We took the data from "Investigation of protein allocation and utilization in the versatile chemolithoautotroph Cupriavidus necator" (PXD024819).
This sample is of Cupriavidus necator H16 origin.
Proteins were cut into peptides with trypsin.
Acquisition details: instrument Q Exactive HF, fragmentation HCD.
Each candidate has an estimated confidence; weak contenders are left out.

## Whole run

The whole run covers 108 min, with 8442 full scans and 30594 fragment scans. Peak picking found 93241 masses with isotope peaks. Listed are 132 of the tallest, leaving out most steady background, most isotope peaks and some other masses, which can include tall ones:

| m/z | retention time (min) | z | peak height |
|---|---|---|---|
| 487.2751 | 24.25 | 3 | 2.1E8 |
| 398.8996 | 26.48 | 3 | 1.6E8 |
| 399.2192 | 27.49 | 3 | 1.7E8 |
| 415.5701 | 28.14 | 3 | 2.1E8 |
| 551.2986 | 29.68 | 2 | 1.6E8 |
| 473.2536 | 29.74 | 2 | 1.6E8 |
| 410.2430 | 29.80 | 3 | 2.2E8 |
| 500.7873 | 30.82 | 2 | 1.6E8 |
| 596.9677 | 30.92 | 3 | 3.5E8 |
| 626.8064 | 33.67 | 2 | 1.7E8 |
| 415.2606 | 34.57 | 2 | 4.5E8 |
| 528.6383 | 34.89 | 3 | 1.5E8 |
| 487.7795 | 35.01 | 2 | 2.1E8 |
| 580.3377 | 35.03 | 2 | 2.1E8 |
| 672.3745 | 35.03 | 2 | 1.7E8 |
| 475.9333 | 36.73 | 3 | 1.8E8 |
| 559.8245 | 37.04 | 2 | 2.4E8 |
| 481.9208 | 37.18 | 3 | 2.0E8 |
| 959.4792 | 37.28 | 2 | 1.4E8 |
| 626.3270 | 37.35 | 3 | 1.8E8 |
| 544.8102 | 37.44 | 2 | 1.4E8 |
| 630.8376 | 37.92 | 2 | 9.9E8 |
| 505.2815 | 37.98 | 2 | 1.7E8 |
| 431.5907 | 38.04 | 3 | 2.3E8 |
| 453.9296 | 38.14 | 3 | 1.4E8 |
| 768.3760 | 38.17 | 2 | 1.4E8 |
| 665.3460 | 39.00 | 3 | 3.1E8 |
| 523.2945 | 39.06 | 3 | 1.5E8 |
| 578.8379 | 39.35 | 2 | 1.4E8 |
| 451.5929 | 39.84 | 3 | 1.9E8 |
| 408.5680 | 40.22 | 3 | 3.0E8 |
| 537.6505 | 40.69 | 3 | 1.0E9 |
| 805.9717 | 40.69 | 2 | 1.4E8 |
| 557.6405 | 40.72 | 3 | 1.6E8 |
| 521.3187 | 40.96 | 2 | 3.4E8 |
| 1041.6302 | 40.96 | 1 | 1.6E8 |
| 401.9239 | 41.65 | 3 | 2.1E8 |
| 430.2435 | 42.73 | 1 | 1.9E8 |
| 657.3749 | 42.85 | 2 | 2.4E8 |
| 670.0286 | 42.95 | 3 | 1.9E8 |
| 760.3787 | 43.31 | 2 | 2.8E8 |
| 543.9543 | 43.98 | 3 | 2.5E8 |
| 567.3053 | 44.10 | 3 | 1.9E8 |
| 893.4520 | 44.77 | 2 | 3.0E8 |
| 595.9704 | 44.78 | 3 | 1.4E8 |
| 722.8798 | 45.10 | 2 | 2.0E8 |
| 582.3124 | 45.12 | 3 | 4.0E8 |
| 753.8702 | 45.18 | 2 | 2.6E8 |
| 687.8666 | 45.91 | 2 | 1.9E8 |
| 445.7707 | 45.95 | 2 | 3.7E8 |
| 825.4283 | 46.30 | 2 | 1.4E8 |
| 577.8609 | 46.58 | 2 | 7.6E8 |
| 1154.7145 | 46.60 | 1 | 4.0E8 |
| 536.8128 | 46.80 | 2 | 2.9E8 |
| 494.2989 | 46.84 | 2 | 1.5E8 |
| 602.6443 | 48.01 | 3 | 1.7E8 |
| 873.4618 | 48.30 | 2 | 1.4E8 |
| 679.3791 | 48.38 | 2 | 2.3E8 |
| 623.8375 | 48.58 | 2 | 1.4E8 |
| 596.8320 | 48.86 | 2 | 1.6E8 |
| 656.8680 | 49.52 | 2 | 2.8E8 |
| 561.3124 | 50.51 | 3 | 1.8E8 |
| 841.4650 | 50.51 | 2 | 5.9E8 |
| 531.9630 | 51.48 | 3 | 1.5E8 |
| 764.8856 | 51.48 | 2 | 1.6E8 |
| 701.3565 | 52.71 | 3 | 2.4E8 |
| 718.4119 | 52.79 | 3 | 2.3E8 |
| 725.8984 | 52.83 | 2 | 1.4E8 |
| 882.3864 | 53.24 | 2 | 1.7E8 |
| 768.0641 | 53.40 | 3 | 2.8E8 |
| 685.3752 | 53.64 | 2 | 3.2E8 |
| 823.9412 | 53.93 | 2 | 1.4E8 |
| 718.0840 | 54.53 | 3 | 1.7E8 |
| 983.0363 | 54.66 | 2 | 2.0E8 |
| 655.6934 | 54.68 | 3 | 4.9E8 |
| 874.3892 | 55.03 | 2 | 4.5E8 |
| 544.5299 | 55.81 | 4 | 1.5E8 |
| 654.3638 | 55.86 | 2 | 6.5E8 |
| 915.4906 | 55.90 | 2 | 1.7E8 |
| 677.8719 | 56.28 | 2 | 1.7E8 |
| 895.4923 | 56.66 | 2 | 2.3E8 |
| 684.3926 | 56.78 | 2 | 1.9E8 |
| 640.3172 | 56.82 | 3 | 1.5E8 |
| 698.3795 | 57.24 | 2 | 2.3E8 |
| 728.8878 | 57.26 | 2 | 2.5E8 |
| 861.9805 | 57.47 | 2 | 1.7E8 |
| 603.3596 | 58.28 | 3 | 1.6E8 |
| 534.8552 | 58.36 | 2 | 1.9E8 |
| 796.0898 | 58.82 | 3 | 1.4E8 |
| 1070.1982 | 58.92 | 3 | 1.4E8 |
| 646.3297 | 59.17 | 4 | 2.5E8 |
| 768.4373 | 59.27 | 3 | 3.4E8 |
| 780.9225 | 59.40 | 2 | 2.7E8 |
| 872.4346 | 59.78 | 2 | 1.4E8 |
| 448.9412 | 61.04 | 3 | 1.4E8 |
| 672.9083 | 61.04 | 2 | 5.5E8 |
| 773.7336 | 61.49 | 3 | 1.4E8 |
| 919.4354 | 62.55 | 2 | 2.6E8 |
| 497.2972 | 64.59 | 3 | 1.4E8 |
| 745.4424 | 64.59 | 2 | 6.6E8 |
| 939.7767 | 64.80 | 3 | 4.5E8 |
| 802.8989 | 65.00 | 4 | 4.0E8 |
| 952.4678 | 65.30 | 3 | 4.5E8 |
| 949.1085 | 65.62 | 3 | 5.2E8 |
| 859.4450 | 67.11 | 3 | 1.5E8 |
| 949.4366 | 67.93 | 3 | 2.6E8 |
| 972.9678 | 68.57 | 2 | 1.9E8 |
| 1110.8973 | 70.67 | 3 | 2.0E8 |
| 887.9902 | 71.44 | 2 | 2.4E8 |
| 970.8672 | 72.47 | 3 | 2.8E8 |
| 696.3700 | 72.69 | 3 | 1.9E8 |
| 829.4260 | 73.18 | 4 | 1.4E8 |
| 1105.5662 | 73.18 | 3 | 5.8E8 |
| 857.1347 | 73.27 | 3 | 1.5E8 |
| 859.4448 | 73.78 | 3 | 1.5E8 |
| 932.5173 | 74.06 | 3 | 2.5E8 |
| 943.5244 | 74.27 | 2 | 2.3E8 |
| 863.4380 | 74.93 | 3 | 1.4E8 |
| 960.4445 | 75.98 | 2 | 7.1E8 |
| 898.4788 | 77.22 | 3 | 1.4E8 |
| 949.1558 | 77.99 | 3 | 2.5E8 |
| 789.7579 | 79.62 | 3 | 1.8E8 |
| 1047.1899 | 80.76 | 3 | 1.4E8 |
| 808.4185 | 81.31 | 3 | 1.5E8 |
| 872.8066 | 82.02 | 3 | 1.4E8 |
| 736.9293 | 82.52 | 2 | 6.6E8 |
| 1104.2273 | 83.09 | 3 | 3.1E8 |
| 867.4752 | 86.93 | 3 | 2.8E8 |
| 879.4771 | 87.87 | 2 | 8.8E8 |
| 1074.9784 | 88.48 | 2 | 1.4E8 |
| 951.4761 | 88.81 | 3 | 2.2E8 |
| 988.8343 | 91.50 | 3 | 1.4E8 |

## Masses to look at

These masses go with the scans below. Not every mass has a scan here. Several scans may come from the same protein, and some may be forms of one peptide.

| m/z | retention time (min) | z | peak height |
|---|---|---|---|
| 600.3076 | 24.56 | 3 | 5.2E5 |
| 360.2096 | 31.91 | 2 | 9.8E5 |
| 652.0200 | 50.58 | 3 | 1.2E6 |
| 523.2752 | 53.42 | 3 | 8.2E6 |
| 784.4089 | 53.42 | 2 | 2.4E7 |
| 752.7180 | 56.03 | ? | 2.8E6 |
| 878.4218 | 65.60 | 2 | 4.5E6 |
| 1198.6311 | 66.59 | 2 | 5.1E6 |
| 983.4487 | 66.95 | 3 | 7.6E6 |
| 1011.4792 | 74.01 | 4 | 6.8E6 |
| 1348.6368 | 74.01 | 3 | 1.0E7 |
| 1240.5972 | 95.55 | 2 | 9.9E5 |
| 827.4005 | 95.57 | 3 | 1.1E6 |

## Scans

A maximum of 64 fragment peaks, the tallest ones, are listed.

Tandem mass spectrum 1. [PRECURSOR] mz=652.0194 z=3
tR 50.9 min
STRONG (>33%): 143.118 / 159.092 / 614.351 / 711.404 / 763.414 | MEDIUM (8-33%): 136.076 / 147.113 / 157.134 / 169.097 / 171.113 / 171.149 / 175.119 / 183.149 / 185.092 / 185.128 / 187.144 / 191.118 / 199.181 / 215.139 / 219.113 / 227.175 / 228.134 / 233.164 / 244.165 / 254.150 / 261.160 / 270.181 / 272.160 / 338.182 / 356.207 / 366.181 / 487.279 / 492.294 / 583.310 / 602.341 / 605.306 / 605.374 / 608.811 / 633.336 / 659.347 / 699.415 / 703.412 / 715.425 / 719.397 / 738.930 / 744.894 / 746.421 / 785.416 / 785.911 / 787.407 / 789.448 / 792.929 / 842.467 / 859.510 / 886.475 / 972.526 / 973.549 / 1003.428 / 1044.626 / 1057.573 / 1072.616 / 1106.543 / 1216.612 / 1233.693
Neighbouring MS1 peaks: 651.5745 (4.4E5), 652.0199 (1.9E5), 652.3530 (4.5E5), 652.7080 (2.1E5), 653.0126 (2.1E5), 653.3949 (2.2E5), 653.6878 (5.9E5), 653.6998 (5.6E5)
Labelled peaks: 147.113 [y(1)], 614.351 [y(6)], 711.404 [y(7)], 356.207 [y(7)++], 785.416 [y(14)++], 171.113 [b(2)], 272.160 [b(3)], 1057.573 [b(10)], 254.150 [b(3)-H2O], 143.118 [a(2)], 244.165 [a(3)], 159.092 [immonium W], 785.911 [y(14)++ M+1]
Candidate peptides: {"GLTLGMKLENWPPAGLEK": "very likely, 90%"}
Source protein: DNA-directed RNA polymerase subunit alpha (rpoA, Q0K645)

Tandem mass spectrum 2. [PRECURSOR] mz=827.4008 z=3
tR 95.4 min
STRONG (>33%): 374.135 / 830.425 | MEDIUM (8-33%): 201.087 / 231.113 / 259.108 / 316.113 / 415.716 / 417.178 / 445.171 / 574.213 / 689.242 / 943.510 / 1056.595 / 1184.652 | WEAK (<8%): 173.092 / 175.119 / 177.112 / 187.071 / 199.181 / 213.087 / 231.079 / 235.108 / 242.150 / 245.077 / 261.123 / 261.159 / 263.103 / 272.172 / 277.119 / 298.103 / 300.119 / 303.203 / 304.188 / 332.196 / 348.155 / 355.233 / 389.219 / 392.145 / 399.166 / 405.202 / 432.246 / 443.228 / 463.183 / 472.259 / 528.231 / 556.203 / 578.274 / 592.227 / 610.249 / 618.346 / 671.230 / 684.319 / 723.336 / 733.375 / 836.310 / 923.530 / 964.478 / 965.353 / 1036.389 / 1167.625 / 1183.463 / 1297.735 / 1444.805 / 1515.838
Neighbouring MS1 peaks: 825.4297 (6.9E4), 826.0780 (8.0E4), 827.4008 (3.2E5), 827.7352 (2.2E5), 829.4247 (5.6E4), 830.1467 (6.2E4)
Labelled peaks: 303.203 [y(3)], 432.246 [y(4)], 618.346 [y(6)], 733.375 [y(7)], 830.425 [y(8)], 415.716 [y(8)++], 943.510 [y(9)], 472.259 [y(9)++], 1056.595 [y(10)], 1184.652 [y(11)], 1297.735 [y(12)], 1444.805 [y(13)], 1515.838 [y(14)], 259.108 [b(2)], 374.135 [b(3)], 445.171 [b(4)], 574.213 [b(5)], 689.242 [b(6)], 836.310 [b(7)], 965.353 [b(8)], 1036.389 [b(9)], 1183.463 [b(10)], 1167.625 [y(11)-NH3], 556.203 [b(5)-H2O], 671.230 [b(6)-H2O], 231.113 [a(2)], 417.178 [a(4)], 173.092 [int(AE-CO)], 187.071 [int(DA)], 201.087 [int(AE)], 213.087 [int(PD)], 235.108 [int(FD-CO)], 242.150 [int(LQ)], 245.077 [int(ED)], 261.159 [int(FL)], 263.103 [int(FD)], 277.119 [int(FE)], 298.103 [int(DAE-H2O)], 300.119 [int(PDS)], 316.113 [int(DAE)], 332.196 [int(AFL)], 348.155 [int(FEA)], 355.233 [int(LQL)], 389.219 [int(FLQ)], 392.145 [int(EDF)], 463.183 [int(FDAE)], 528.231 [int(PDSVE)]
Candidate peptides: {"[Gln->pyro-Glu]-QFDAEDFEAFLQLLPDSVEGVK": "near certain, 99%"}
Source protein: DUF72 domain-containing protein (H16_A0058, Q0KFL1)

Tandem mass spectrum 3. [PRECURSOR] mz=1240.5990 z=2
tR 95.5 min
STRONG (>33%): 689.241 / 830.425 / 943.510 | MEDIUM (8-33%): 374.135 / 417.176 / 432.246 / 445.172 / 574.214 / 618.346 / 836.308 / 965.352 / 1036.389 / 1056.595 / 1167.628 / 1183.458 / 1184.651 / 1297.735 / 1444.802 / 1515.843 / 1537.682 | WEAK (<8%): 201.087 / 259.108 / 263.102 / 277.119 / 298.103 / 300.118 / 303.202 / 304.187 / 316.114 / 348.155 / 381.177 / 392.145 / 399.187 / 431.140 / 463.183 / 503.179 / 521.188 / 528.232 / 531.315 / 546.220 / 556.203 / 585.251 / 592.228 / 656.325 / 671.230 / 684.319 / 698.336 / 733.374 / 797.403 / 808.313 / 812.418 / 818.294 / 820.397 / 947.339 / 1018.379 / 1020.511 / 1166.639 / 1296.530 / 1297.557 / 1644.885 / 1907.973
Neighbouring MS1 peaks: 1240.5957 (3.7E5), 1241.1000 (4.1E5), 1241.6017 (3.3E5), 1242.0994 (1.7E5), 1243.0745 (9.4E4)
The same neutral mass as scan 2, in a different charge state and at about the same time. Shared peaks include scan 2's y(7), y(8), y(9), y(10), y(11), y(12), y(13) and y(14).
Labelled peaks: 303.202 [y(3)], 432.246 [y(4)], 531.315 [y(5)], 618.346 [y(6)], 733.374 [y(7)], 830.425 [y(8)], 943.510 [y(9)], 1056.595 [y(10)], 1184.651 [y(11)], 1297.735 [y(12)], 1444.802 [y(13)], 1515.843 [y(14)], 1644.885 [y(15)], 259.108 [b(2)], 374.135 [b(3)], 445.172 [b(4)], 574.214 [b(5)], 689.241 [b(6)], 836.308 [b(7)], 965.352 [b(8)], 1036.389 [b(9)], 1183.458 [b(10)], 1296.530 [b(11)], 1537.682 [b(13)], 812.418 [y(8)-H2O], 1166.639 [y(11)-H2O], 1167.628 [y(11)-NH3], 556.203 [b(5)-H2O], 671.230 [b(6)-H2O], 818.294 [b(7)-H2O], 947.339 [b(8)-H2O], 1018.379 [b(9)-H2O], 417.176 [a(4)], 546.220 [a(5)], 808.313 [a(7)], 201.087 [int(AE)], 263.102 [int(FD)], 277.119 [int(FE)], 298.103 [int(DAE-H2O)], 300.118 [int(PDS)], 316.114 [int(DAE)], 348.155 [int(FEA)], 392.145 [int(EDF)], 399.187 [int(PDSV)], 431.140 [int(DAED)], 463.183 [int(FDAE)], 521.188 [int(EDFE)], 528.232 [int(PDSVE)], 585.251 [int(PDSVEG)]
Candidate peptides: {"[Gln->pyro-Glu]-QFDAEDFEAFLQLLPDSVEGVK": "near certain, 99%"}
Source protein: DUF72 domain-containing protein (H16_A0058, Q0KFL1)

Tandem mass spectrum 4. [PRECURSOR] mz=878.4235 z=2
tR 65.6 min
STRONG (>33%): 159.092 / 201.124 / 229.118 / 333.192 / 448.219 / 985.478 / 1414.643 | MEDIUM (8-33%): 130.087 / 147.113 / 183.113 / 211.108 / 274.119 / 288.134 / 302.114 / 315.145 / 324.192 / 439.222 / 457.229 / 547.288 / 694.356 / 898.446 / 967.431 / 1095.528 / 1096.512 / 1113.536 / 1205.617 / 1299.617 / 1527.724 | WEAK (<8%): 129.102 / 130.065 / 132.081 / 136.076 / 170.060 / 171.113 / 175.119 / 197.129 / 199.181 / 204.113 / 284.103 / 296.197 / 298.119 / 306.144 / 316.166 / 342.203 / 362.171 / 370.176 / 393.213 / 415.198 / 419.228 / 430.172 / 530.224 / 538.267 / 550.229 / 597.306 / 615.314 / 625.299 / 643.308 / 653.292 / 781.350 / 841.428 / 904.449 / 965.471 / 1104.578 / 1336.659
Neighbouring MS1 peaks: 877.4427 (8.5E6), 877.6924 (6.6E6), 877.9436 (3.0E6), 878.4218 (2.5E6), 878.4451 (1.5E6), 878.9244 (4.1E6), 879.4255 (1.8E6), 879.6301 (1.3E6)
Labelled peaks: 147.113 [y(1)], 333.192 [y(2)], 448.219 [y(3)], 547.288 [y(4)], 694.356 [y(5)], 841.428 [y(6)], 898.446 [y(7)], 985.478 [y(8)], 1113.536 [y(9)], 1299.617 [y(10)], 1414.643 [y(11)], 1527.724 [y(12)], 229.118 [b(2)], 342.203 [b(3)], 457.229 [b(4)], 643.308 [b(5)], 129.102 [y(1)-H2O], 130.087 [y(1)-NH3], 316.166 [y(2)-NH3], 1095.528 [y(9)-H2O], 1096.512 [y(9)-NH3], 211.108 [b(2)-H2O], 324.192 [b(3)-H2O], 439.222 [b(4)-H2O], 625.299 [b(5)-H2O], 201.124 [a(2)], 615.314 [a(5)], 274.119 [int(DW-CO)], 302.114 [int(DW)], 315.145 [int(WQ)], 362.171 [int(FVD)], 415.198 [int(IDW)], 430.172 [int(DWQ)], 159.092 [immonium W]
Candidate peptides: {"EVIDWQSGFFVDWK": "near certain, 99%"}
Source protein: DUF6630 domain-containing protein (H16_B2468, Q0JYC4)

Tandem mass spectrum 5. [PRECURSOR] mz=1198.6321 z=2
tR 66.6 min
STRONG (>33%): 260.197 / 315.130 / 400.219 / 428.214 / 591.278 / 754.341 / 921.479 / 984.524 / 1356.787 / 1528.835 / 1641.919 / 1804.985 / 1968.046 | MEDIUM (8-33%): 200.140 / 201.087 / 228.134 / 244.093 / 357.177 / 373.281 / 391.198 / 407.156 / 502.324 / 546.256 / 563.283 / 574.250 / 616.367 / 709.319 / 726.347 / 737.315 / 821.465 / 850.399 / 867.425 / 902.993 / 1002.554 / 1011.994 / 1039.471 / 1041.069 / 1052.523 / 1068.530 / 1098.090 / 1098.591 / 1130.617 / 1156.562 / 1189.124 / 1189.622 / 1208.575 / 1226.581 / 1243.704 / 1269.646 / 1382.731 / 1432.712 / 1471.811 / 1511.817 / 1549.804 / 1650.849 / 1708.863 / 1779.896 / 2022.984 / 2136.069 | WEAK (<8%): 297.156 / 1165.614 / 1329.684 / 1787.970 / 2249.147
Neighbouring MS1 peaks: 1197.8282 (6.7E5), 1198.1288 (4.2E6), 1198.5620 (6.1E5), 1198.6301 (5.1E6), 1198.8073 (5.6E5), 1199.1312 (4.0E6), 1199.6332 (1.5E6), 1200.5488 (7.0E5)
Labelled peaks: 260.197 [y(2)], 373.281 [y(3)], 502.324 [y(4)], 616.367 [y(5)], 1002.554 [y(8)], 1130.617 [y(9)], 1243.704 [y(10)], 1356.787 [y(11)], 1471.811 [y(12)], 1528.835 [y(13)], 1641.919 [y(14)], 821.465 [y(14)++], 1804.985 [y(15)], 902.993 [y(15)++], 1968.046 [y(16)], 984.524 [y(16)++], 1041.069 [y(17)++], 1098.090 [y(18)++], 201.087 [b(2)], 315.130 [b(3)], 428.214 [b(4)], 591.278 [b(5)], 754.341 [b(6)], 867.425 [b(7)], 1039.471 [b(9)], 1549.804 [b(13)], 1650.849 [b(14)], 1779.896 [b(15)], 2022.984 [b(17)], 1011.994 [b(17)++], 2136.069 [b(18)], 1068.530 [b(18)++], 2249.147 [b(19)], 1511.817 [y(13)-NH3], 1787.970 [y(15)-NH3], 574.250 [b(5)-NH3], 737.315 [b(6)-NH3], 850.399 [b(7)-NH3], 400.219 [a(4)], 563.283 [a(5)], 726.347 [a(6)], 1189.124 [prec-H2O++], 1189.622 [prec-NH3++], 200.140 [int(NI-CO)], 228.134 [int(NI)], 244.093 [int(EN)], 357.177 [int(ENI)], 391.198 [int(NIY)], 1098.591 [y(18)++ M+1]
Candidate peptides: {"AENIYYIGDLIQRTENELLK picked at isotope +1": "near certain, 99%"}
Source protein: DNA-directed RNA polymerase subunit alpha (rpoA, Q0K645)

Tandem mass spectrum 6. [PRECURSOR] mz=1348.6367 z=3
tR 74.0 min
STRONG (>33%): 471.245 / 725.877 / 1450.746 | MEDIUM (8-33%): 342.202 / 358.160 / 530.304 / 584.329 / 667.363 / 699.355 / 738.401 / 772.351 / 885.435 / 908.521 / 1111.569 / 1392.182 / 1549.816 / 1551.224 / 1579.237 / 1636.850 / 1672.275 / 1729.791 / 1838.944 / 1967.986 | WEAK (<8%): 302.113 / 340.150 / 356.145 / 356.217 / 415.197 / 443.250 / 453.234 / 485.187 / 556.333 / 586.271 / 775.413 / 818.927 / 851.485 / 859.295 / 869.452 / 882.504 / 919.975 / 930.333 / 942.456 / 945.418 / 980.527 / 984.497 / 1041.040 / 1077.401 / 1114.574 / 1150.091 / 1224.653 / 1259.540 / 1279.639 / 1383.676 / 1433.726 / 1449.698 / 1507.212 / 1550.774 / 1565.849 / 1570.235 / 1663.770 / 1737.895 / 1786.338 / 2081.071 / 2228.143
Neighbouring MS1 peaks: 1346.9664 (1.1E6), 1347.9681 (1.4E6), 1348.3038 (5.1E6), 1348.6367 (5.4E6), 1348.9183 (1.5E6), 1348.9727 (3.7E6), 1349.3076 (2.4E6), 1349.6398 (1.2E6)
Labelled peaks: 530.304 [y(4)], 667.363 [y(5)], 738.401 [y(6)], 851.485 [y(7)], 980.527 [y(8)], 1111.569 [y(9)], 1224.653 [y(10)], 1450.746 [y(12)], 725.877 [y(12)++], 1549.816 [y(13)], 775.413 [y(13)++], 1636.850 [y(14)], 818.927 [y(14)++], 1737.895 [y(15)], 869.452 [y(15)++], 1838.944 [y(16)], 919.975 [y(16)++], 1967.986 [y(17)], 984.497 [y(17)++], 2081.071 [y(18)], 1041.040 [y(18)++], 2228.143 [y(19)], 1114.574 [y(19)++], 1150.091 [y(20)++], 1392.182 [y(24)++], 1449.698 [y(25)++], 1507.212 [y(26)++], 1579.237 [y(28)++], 1672.275 [y(29)++], 1729.791 [y(30)++], 1786.338 [y(31)++], 342.202 [b(3)], 471.245 [b(4)], 584.329 [b(5)], 699.355 [b(6)], 885.435 [b(7)], 942.456 [b(8)], 1259.540 [b(11)], 1433.726 [y(12)-NH3], 1383.676 [y(24)-NH3++], 1570.235 [y(28)-H2O++], 1663.770 [y(29)-NH3++], 453.234 [b(4)-H2O], 443.250 [a(4)], 556.333 [a(5)], 302.113 [int(DW)], 340.150 [int(DLE-H2O)], 356.145 [int(PEE)], 356.217 [int(LEI)], 358.160 [int(DLE)], 415.197 [int(IDW)], 485.187 [int(PEEE)]
Candidate peptides: {"IDLEIDWGSDDPEEEAFLETTSVPELMELAHNQLR picked at isotope +2": "near certain, 99%"}
Source protein: DUF6630 domain-containing protein (H16_B2468, Q0JYC4)

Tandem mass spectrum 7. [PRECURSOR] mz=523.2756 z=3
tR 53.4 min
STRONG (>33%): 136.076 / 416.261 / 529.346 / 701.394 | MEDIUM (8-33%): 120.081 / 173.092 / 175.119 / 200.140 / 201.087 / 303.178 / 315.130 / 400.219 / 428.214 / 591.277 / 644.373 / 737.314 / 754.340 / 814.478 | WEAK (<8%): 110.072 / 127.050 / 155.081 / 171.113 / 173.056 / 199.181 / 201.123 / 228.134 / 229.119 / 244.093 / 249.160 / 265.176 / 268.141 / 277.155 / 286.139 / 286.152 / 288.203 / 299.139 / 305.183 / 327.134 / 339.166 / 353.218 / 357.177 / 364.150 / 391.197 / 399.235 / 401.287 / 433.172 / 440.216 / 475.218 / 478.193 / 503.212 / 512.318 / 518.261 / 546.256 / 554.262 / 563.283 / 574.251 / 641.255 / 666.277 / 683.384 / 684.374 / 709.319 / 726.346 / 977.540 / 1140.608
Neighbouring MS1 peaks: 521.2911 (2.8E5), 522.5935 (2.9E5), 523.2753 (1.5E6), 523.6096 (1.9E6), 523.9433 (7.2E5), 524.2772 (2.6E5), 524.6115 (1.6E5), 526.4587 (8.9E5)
Labelled peaks: 175.119 [y(1)], 303.178 [y(2)], 416.261 [y(3)], 529.346 [y(4)], 265.176 [y(4)++], 644.373 [y(5)], 701.394 [y(6)], 814.478 [y(7)], 977.540 [y(8)], 1140.608 [y(9)], 684.374 [y(11)++], 201.087 [b(2)], 315.130 [b(3)], 428.214 [b(4)], 591.277 [b(5)], 754.340 [b(6)], 286.152 [y(2)-NH3], 399.235 [y(3)-NH3], 512.318 [y(4)-NH3], 683.384 [y(6)-H2O], 574.251 [b(5)-NH3], 737.314 [b(6)-NH3], 173.092 [a(2)], 400.219 [a(4)], 563.283 [a(5)], 726.346 [a(6)], 171.113 [int(IG)], 173.056 [int(GD)], 200.140 [int(NI-CO)], 201.123 [int(DL-CO)], 228.134 [int(NI)], 229.119 [int(DL)], 244.093 [int(EN)], 249.160 [int(IY-CO)], 277.155 [int(IY)], 286.139 [int(IGD)], 299.139 [int(YY-CO)], 327.134 [int(YY)], 339.166 [int(ENI-H2O)], 357.177 [int(ENI)], 391.197 [int(NIY)], 440.216 [int(IYY)], 554.262 [int(NIYY)], 136.076 [immonium Y]
Candidate peptides: {"AENIYYIGDLIQR": "near certain, 99%"}
Source protein: DNA-directed RNA polymerase subunit alpha (rpoA, Q0K645)

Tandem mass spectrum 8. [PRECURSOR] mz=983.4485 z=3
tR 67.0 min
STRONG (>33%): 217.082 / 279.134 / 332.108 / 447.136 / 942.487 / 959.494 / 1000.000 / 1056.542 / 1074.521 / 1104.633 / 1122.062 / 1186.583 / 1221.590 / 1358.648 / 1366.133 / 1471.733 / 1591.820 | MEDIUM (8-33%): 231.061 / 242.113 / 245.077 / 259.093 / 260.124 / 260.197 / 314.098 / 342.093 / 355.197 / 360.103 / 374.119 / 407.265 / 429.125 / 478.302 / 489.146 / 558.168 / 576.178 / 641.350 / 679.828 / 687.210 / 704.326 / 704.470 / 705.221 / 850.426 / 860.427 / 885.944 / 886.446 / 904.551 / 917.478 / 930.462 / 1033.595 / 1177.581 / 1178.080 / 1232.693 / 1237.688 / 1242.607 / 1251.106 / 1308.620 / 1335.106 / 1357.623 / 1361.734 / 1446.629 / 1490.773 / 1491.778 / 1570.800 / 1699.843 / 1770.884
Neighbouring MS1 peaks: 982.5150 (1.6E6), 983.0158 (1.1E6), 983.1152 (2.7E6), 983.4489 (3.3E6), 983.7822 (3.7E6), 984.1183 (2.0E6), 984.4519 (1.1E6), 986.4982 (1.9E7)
Labelled peaks: 279.134 [y(2)], 704.326 [y(6)], 860.427 [y(7)], 959.494 [y(8)], 1074.521 [y(9)], 1221.590 [y(10)], 1358.648 [y(11)], 679.828 [y(11)++], 1471.733 [y(12)], 1570.800 [y(13)], 1699.843 [y(14)], 850.426 [y(14)++], 1770.884 [y(15)], 885.944 [y(15)++], 942.487 [y(16)++], 1000.000 [y(17)++], 1056.542 [y(18)++], 1122.062 [y(19)++], 1186.583 [y(20)++], 1251.106 [y(21)++], 1308.620 [y(22)++], 1366.133 [y(23)++], 217.082 [b(2)], 332.108 [b(3)], 447.136 [b(4)], 576.178 [b(5)], 705.221 [b(6)], 1335.106 [b(23)++], 1177.581 [y(20)-H2O++], 1178.080 [y(20)-NH3++], 1357.623 [y(23)-NH3++], 314.098 [b(3)-H2O], 429.125 [b(4)-H2O], 558.168 [b(5)-H2O], 687.210 [b(6)-H2O], 231.061 [int(DD)], 245.077 [int(ED)], 259.093 [int(EE)], 342.093 [int(EDD-H2O)], 360.103 [int(EDD)], 374.119 [int(DEE)], 489.146 [int(EDDE)], 886.446 [y(15)++ M+1]
Candidate peptides: {"SEDDEEMLDLAEVLHFDVRPAEQPY picked at isotope +1": "near certain, 99%"}
Source protein: DUF6630 domain-containing protein (H16_B2468, Q0JYC4)

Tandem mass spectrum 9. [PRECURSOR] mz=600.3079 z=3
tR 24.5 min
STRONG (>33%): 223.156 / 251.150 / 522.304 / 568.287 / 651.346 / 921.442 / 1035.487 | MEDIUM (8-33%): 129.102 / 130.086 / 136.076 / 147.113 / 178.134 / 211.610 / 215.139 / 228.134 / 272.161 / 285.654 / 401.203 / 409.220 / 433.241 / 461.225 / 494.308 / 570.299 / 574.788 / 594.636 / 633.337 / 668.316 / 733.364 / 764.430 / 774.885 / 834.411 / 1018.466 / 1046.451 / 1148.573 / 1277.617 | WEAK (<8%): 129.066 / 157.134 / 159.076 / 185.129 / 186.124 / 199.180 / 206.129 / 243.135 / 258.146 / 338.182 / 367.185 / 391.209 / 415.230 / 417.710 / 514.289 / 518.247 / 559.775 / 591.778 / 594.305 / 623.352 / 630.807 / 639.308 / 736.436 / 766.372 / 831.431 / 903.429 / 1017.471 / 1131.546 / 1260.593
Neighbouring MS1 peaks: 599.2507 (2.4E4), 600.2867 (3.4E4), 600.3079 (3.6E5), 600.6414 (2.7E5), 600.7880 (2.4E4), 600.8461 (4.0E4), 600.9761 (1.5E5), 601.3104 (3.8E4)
Labelled peaks: 147.113 [y(1)], 433.241 [y(4)], 570.299 [y(5)], 285.654 [y(5)++], 733.364 [y(6)], 367.185 [y(6)++], 834.411 [y(7)], 417.710 [y(7)++], 921.442 [y(8)], 461.225 [y(8)++], 1035.487 [y(9)], 518.247 [y(9)++], 1148.573 [y(10)], 574.788 [y(10)++], 1277.617 [y(11)], 639.308 [y(11)++], 774.885 [y(14)++], 831.431 [y(15)++], 251.150 [b(2)], 338.182 [b(3)], 409.220 [b(4)], 522.304 [b(5)], 651.346 [b(6)], 764.430 [b(7)], 129.102 [y(1)-H2O], 130.086 [y(1)-NH3], 258.146 [y(2)-NH3], 415.230 [y(4)-H2O], 903.429 [y(8)-H2O], 1017.471 [y(9)-H2O], 1018.466 [y(9)-NH3], 1131.546 [y(10)-NH3], 1260.593 [y(11)-NH3], 766.372 [y(14)-NH3++], 391.209 [b(4)-H2O], 633.337 [b(6)-H2O], 223.156 [a(2)], 494.308 [a(5)], 623.352 [a(6)], 736.436 [a(7)], 594.305 [prec-H2O+++], 594.636 [prec-NH3+++], 157.134 [int(AI-CO)], 159.076 [int(SA)], 185.129 [int(AI)], 215.139 [int(IE-CO)], 228.134 [int(IN)], 243.135 [int(IE)], 272.161 [int(LSA)], 401.203 [int(SAIE)], 136.076 [immonium Y]
Candidate peptides: {"HLSAIEINSTYHGTQK": "near certain, 99%"}
Source protein: DUF72 domain-containing protein (H16_A0058, Q0KFL1)

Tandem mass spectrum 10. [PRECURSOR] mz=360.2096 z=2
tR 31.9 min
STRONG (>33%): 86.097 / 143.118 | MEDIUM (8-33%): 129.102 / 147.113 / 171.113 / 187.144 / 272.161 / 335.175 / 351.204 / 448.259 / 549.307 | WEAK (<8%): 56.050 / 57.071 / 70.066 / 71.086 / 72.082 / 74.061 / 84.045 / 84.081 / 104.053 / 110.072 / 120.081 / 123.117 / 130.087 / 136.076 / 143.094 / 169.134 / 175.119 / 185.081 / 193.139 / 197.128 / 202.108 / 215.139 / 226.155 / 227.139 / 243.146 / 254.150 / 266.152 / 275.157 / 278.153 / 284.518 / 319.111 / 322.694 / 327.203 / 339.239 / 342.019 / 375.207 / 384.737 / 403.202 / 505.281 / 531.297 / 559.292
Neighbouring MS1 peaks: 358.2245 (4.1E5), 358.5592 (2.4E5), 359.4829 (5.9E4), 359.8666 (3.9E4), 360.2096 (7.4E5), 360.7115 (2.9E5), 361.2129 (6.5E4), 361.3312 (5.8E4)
Relative to scan 1, this peptide measures about 1234.63 Da lighter. Shared peaks include that scan's b(2), b(3) and y(1).
Labelled peaks: 147.113 [y(1)], 278.153 [y(2)], 335.175 [y(3)], 448.259 [y(4)], 549.307 [y(5)], 275.157 [y(5)++], 171.113 [b(2)], 272.161 [b(3)], 129.102 [y(1)-H2O], 130.087 [y(1)-NH3], 531.297 [y(5)-H2O], 266.152 [y(5)-H2O++], 322.694 [y(6)-H2O++], 254.150 [b(3)-H2O], 143.118 [a(2)], 351.204 [prec-H2O++], 187.144 [int(LT-CO)], 197.128 [int(LT-H2O)], 215.139 [int(LT)], 403.202 [int(TLGM)], 74.061 [immonium T], 84.081 [immonium K-NH3], 86.097 [immonium L/I], 104.053 [immonium M]
Candidate peptides: {"GLTLGMK": "near certain, 99%"}
Source protein: DNA-directed RNA polymerase subunit alpha (rpoA, Q0K645)

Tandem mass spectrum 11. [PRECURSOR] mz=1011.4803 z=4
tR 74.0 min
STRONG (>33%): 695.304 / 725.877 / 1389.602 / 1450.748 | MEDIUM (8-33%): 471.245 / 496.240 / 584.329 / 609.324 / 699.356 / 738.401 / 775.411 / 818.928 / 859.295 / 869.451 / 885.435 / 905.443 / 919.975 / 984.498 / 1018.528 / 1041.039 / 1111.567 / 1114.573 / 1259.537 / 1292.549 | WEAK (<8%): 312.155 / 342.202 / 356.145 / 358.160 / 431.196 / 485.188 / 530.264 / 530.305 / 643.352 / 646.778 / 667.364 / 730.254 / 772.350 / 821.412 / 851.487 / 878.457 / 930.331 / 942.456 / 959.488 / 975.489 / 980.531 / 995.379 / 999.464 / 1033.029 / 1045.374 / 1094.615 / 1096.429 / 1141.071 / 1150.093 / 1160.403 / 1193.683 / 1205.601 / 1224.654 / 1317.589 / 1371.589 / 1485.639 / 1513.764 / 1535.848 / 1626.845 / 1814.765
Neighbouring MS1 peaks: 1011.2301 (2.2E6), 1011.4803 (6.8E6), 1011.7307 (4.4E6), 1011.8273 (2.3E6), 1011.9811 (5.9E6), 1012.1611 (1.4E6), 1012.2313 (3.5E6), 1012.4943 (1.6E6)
Labelled peaks: 530.305 [y(4)], 667.364 [y(5)], 738.401 [y(6)], 851.487 [y(7)], 980.531 [y(8)], 1111.567 [y(9)], 1224.654 [y(10)], 1450.748 [y(12)], 725.877 [y(12)++], 775.411 [y(13)++], 818.928 [y(14)++], 869.451 [y(15)++], 919.975 [y(16)++], 984.498 [y(17)++], 1041.039 [y(18)++], 1114.573 [y(19)++], 1150.093 [y(20)++], 342.202 [b(3)], 471.245 [b(4)], 584.329 [b(5)], 699.356 [b(6)], 885.435 [b(7)], 942.456 [b(8)], 1259.537 [b(11)], 1485.639 [b(13)], 1814.765 [b(16)], 975.489 [y(17)-H2O++], 1205.601 [y(21)-H2O++], 356.145 [int(PEE)], 358.160 [int(DLE)], 485.188 [int(PEEE)]
Candidate peptides: {"IDLEIDWGSDDPEEEAFLETTSVPELMELAHNQLR picked at isotope +1": "near certain, 99%"}
Source protein: DUF6630 domain-containing protein (H16_B2468, Q0JYC4)

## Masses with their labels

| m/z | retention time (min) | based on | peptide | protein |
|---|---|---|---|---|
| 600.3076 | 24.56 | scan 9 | HLSAIEINSTYHGTQK | DUF72 domain-containing protein (Q0KFL1) |
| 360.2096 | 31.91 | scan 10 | GLTLGMK | rpoA |
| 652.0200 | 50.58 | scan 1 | GLTLGMKLENWPPAGLEK | rpoA |
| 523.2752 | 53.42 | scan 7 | AENIYYIGDLIQR | rpoA |
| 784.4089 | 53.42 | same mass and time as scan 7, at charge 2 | AENIYYIGDLIQR | rpoA |
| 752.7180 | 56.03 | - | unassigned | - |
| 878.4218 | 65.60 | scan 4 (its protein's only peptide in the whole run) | EVIDWQSGFFVDWK | DUF6630 domain-containing protein (Q0JYC4) (rests on one peptide) |
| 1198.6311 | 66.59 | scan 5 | AENIYYIGDLIQRTENELLK picked at isotope +1 | rpoA |
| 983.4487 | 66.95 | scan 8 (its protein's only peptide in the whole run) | SEDDEEMLDLAEVLHFDVRPAEQPY picked at isotope +1 | DUF6630 domain-containing protein (Q0JYC4) (rests on one peptide) |
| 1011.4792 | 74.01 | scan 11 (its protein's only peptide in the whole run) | IDLEIDWGSDDPEEEAFLETTSVPELMELAHNQLR picked at isotope +1 | DUF6630 domain-containing protein (Q0JYC4) (rests on one peptide) |
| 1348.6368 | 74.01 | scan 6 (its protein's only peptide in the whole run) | IDLEIDWGSDDPEEEAFLETTSVPELMELAHNQLR picked at isotope +2 | DUF6630 domain-containing protein (Q0JYC4) (rests on one peptide) |
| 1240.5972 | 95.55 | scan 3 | [Gln->pyro-Glu]-QFDAEDFEAFLQLLPDSVEGVK | DUF72 domain-containing protein (Q0KFL1) |
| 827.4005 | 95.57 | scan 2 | [Gln->pyro-Glu]-QFDAEDFEAFLQLLPDSVEGVK | DUF72 domain-containing protein (Q0KFL1) |

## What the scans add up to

- Scans 1, 5, 7 and 10: 4 peptides of DNA-directed RNA polymerase subunit alpha (rpoA, Q0K645). These scans cover residues 270-289 and 309-326 of its 326 residues.
- Scans 2, 3 and 9: 2 peptides of DUF72 domain-containing protein (H16_A0058, Q0KFL1). These scans cover residues 68-83 and 148-169 of its 301 residues.
- Scans 4, 6, 8 and 11: 3 peptides of DUF6630 domain-containing protein (H16_B2468, Q0JYC4). These scans cover residues 58-71, 87-121 and 144-168 of its 168 residues.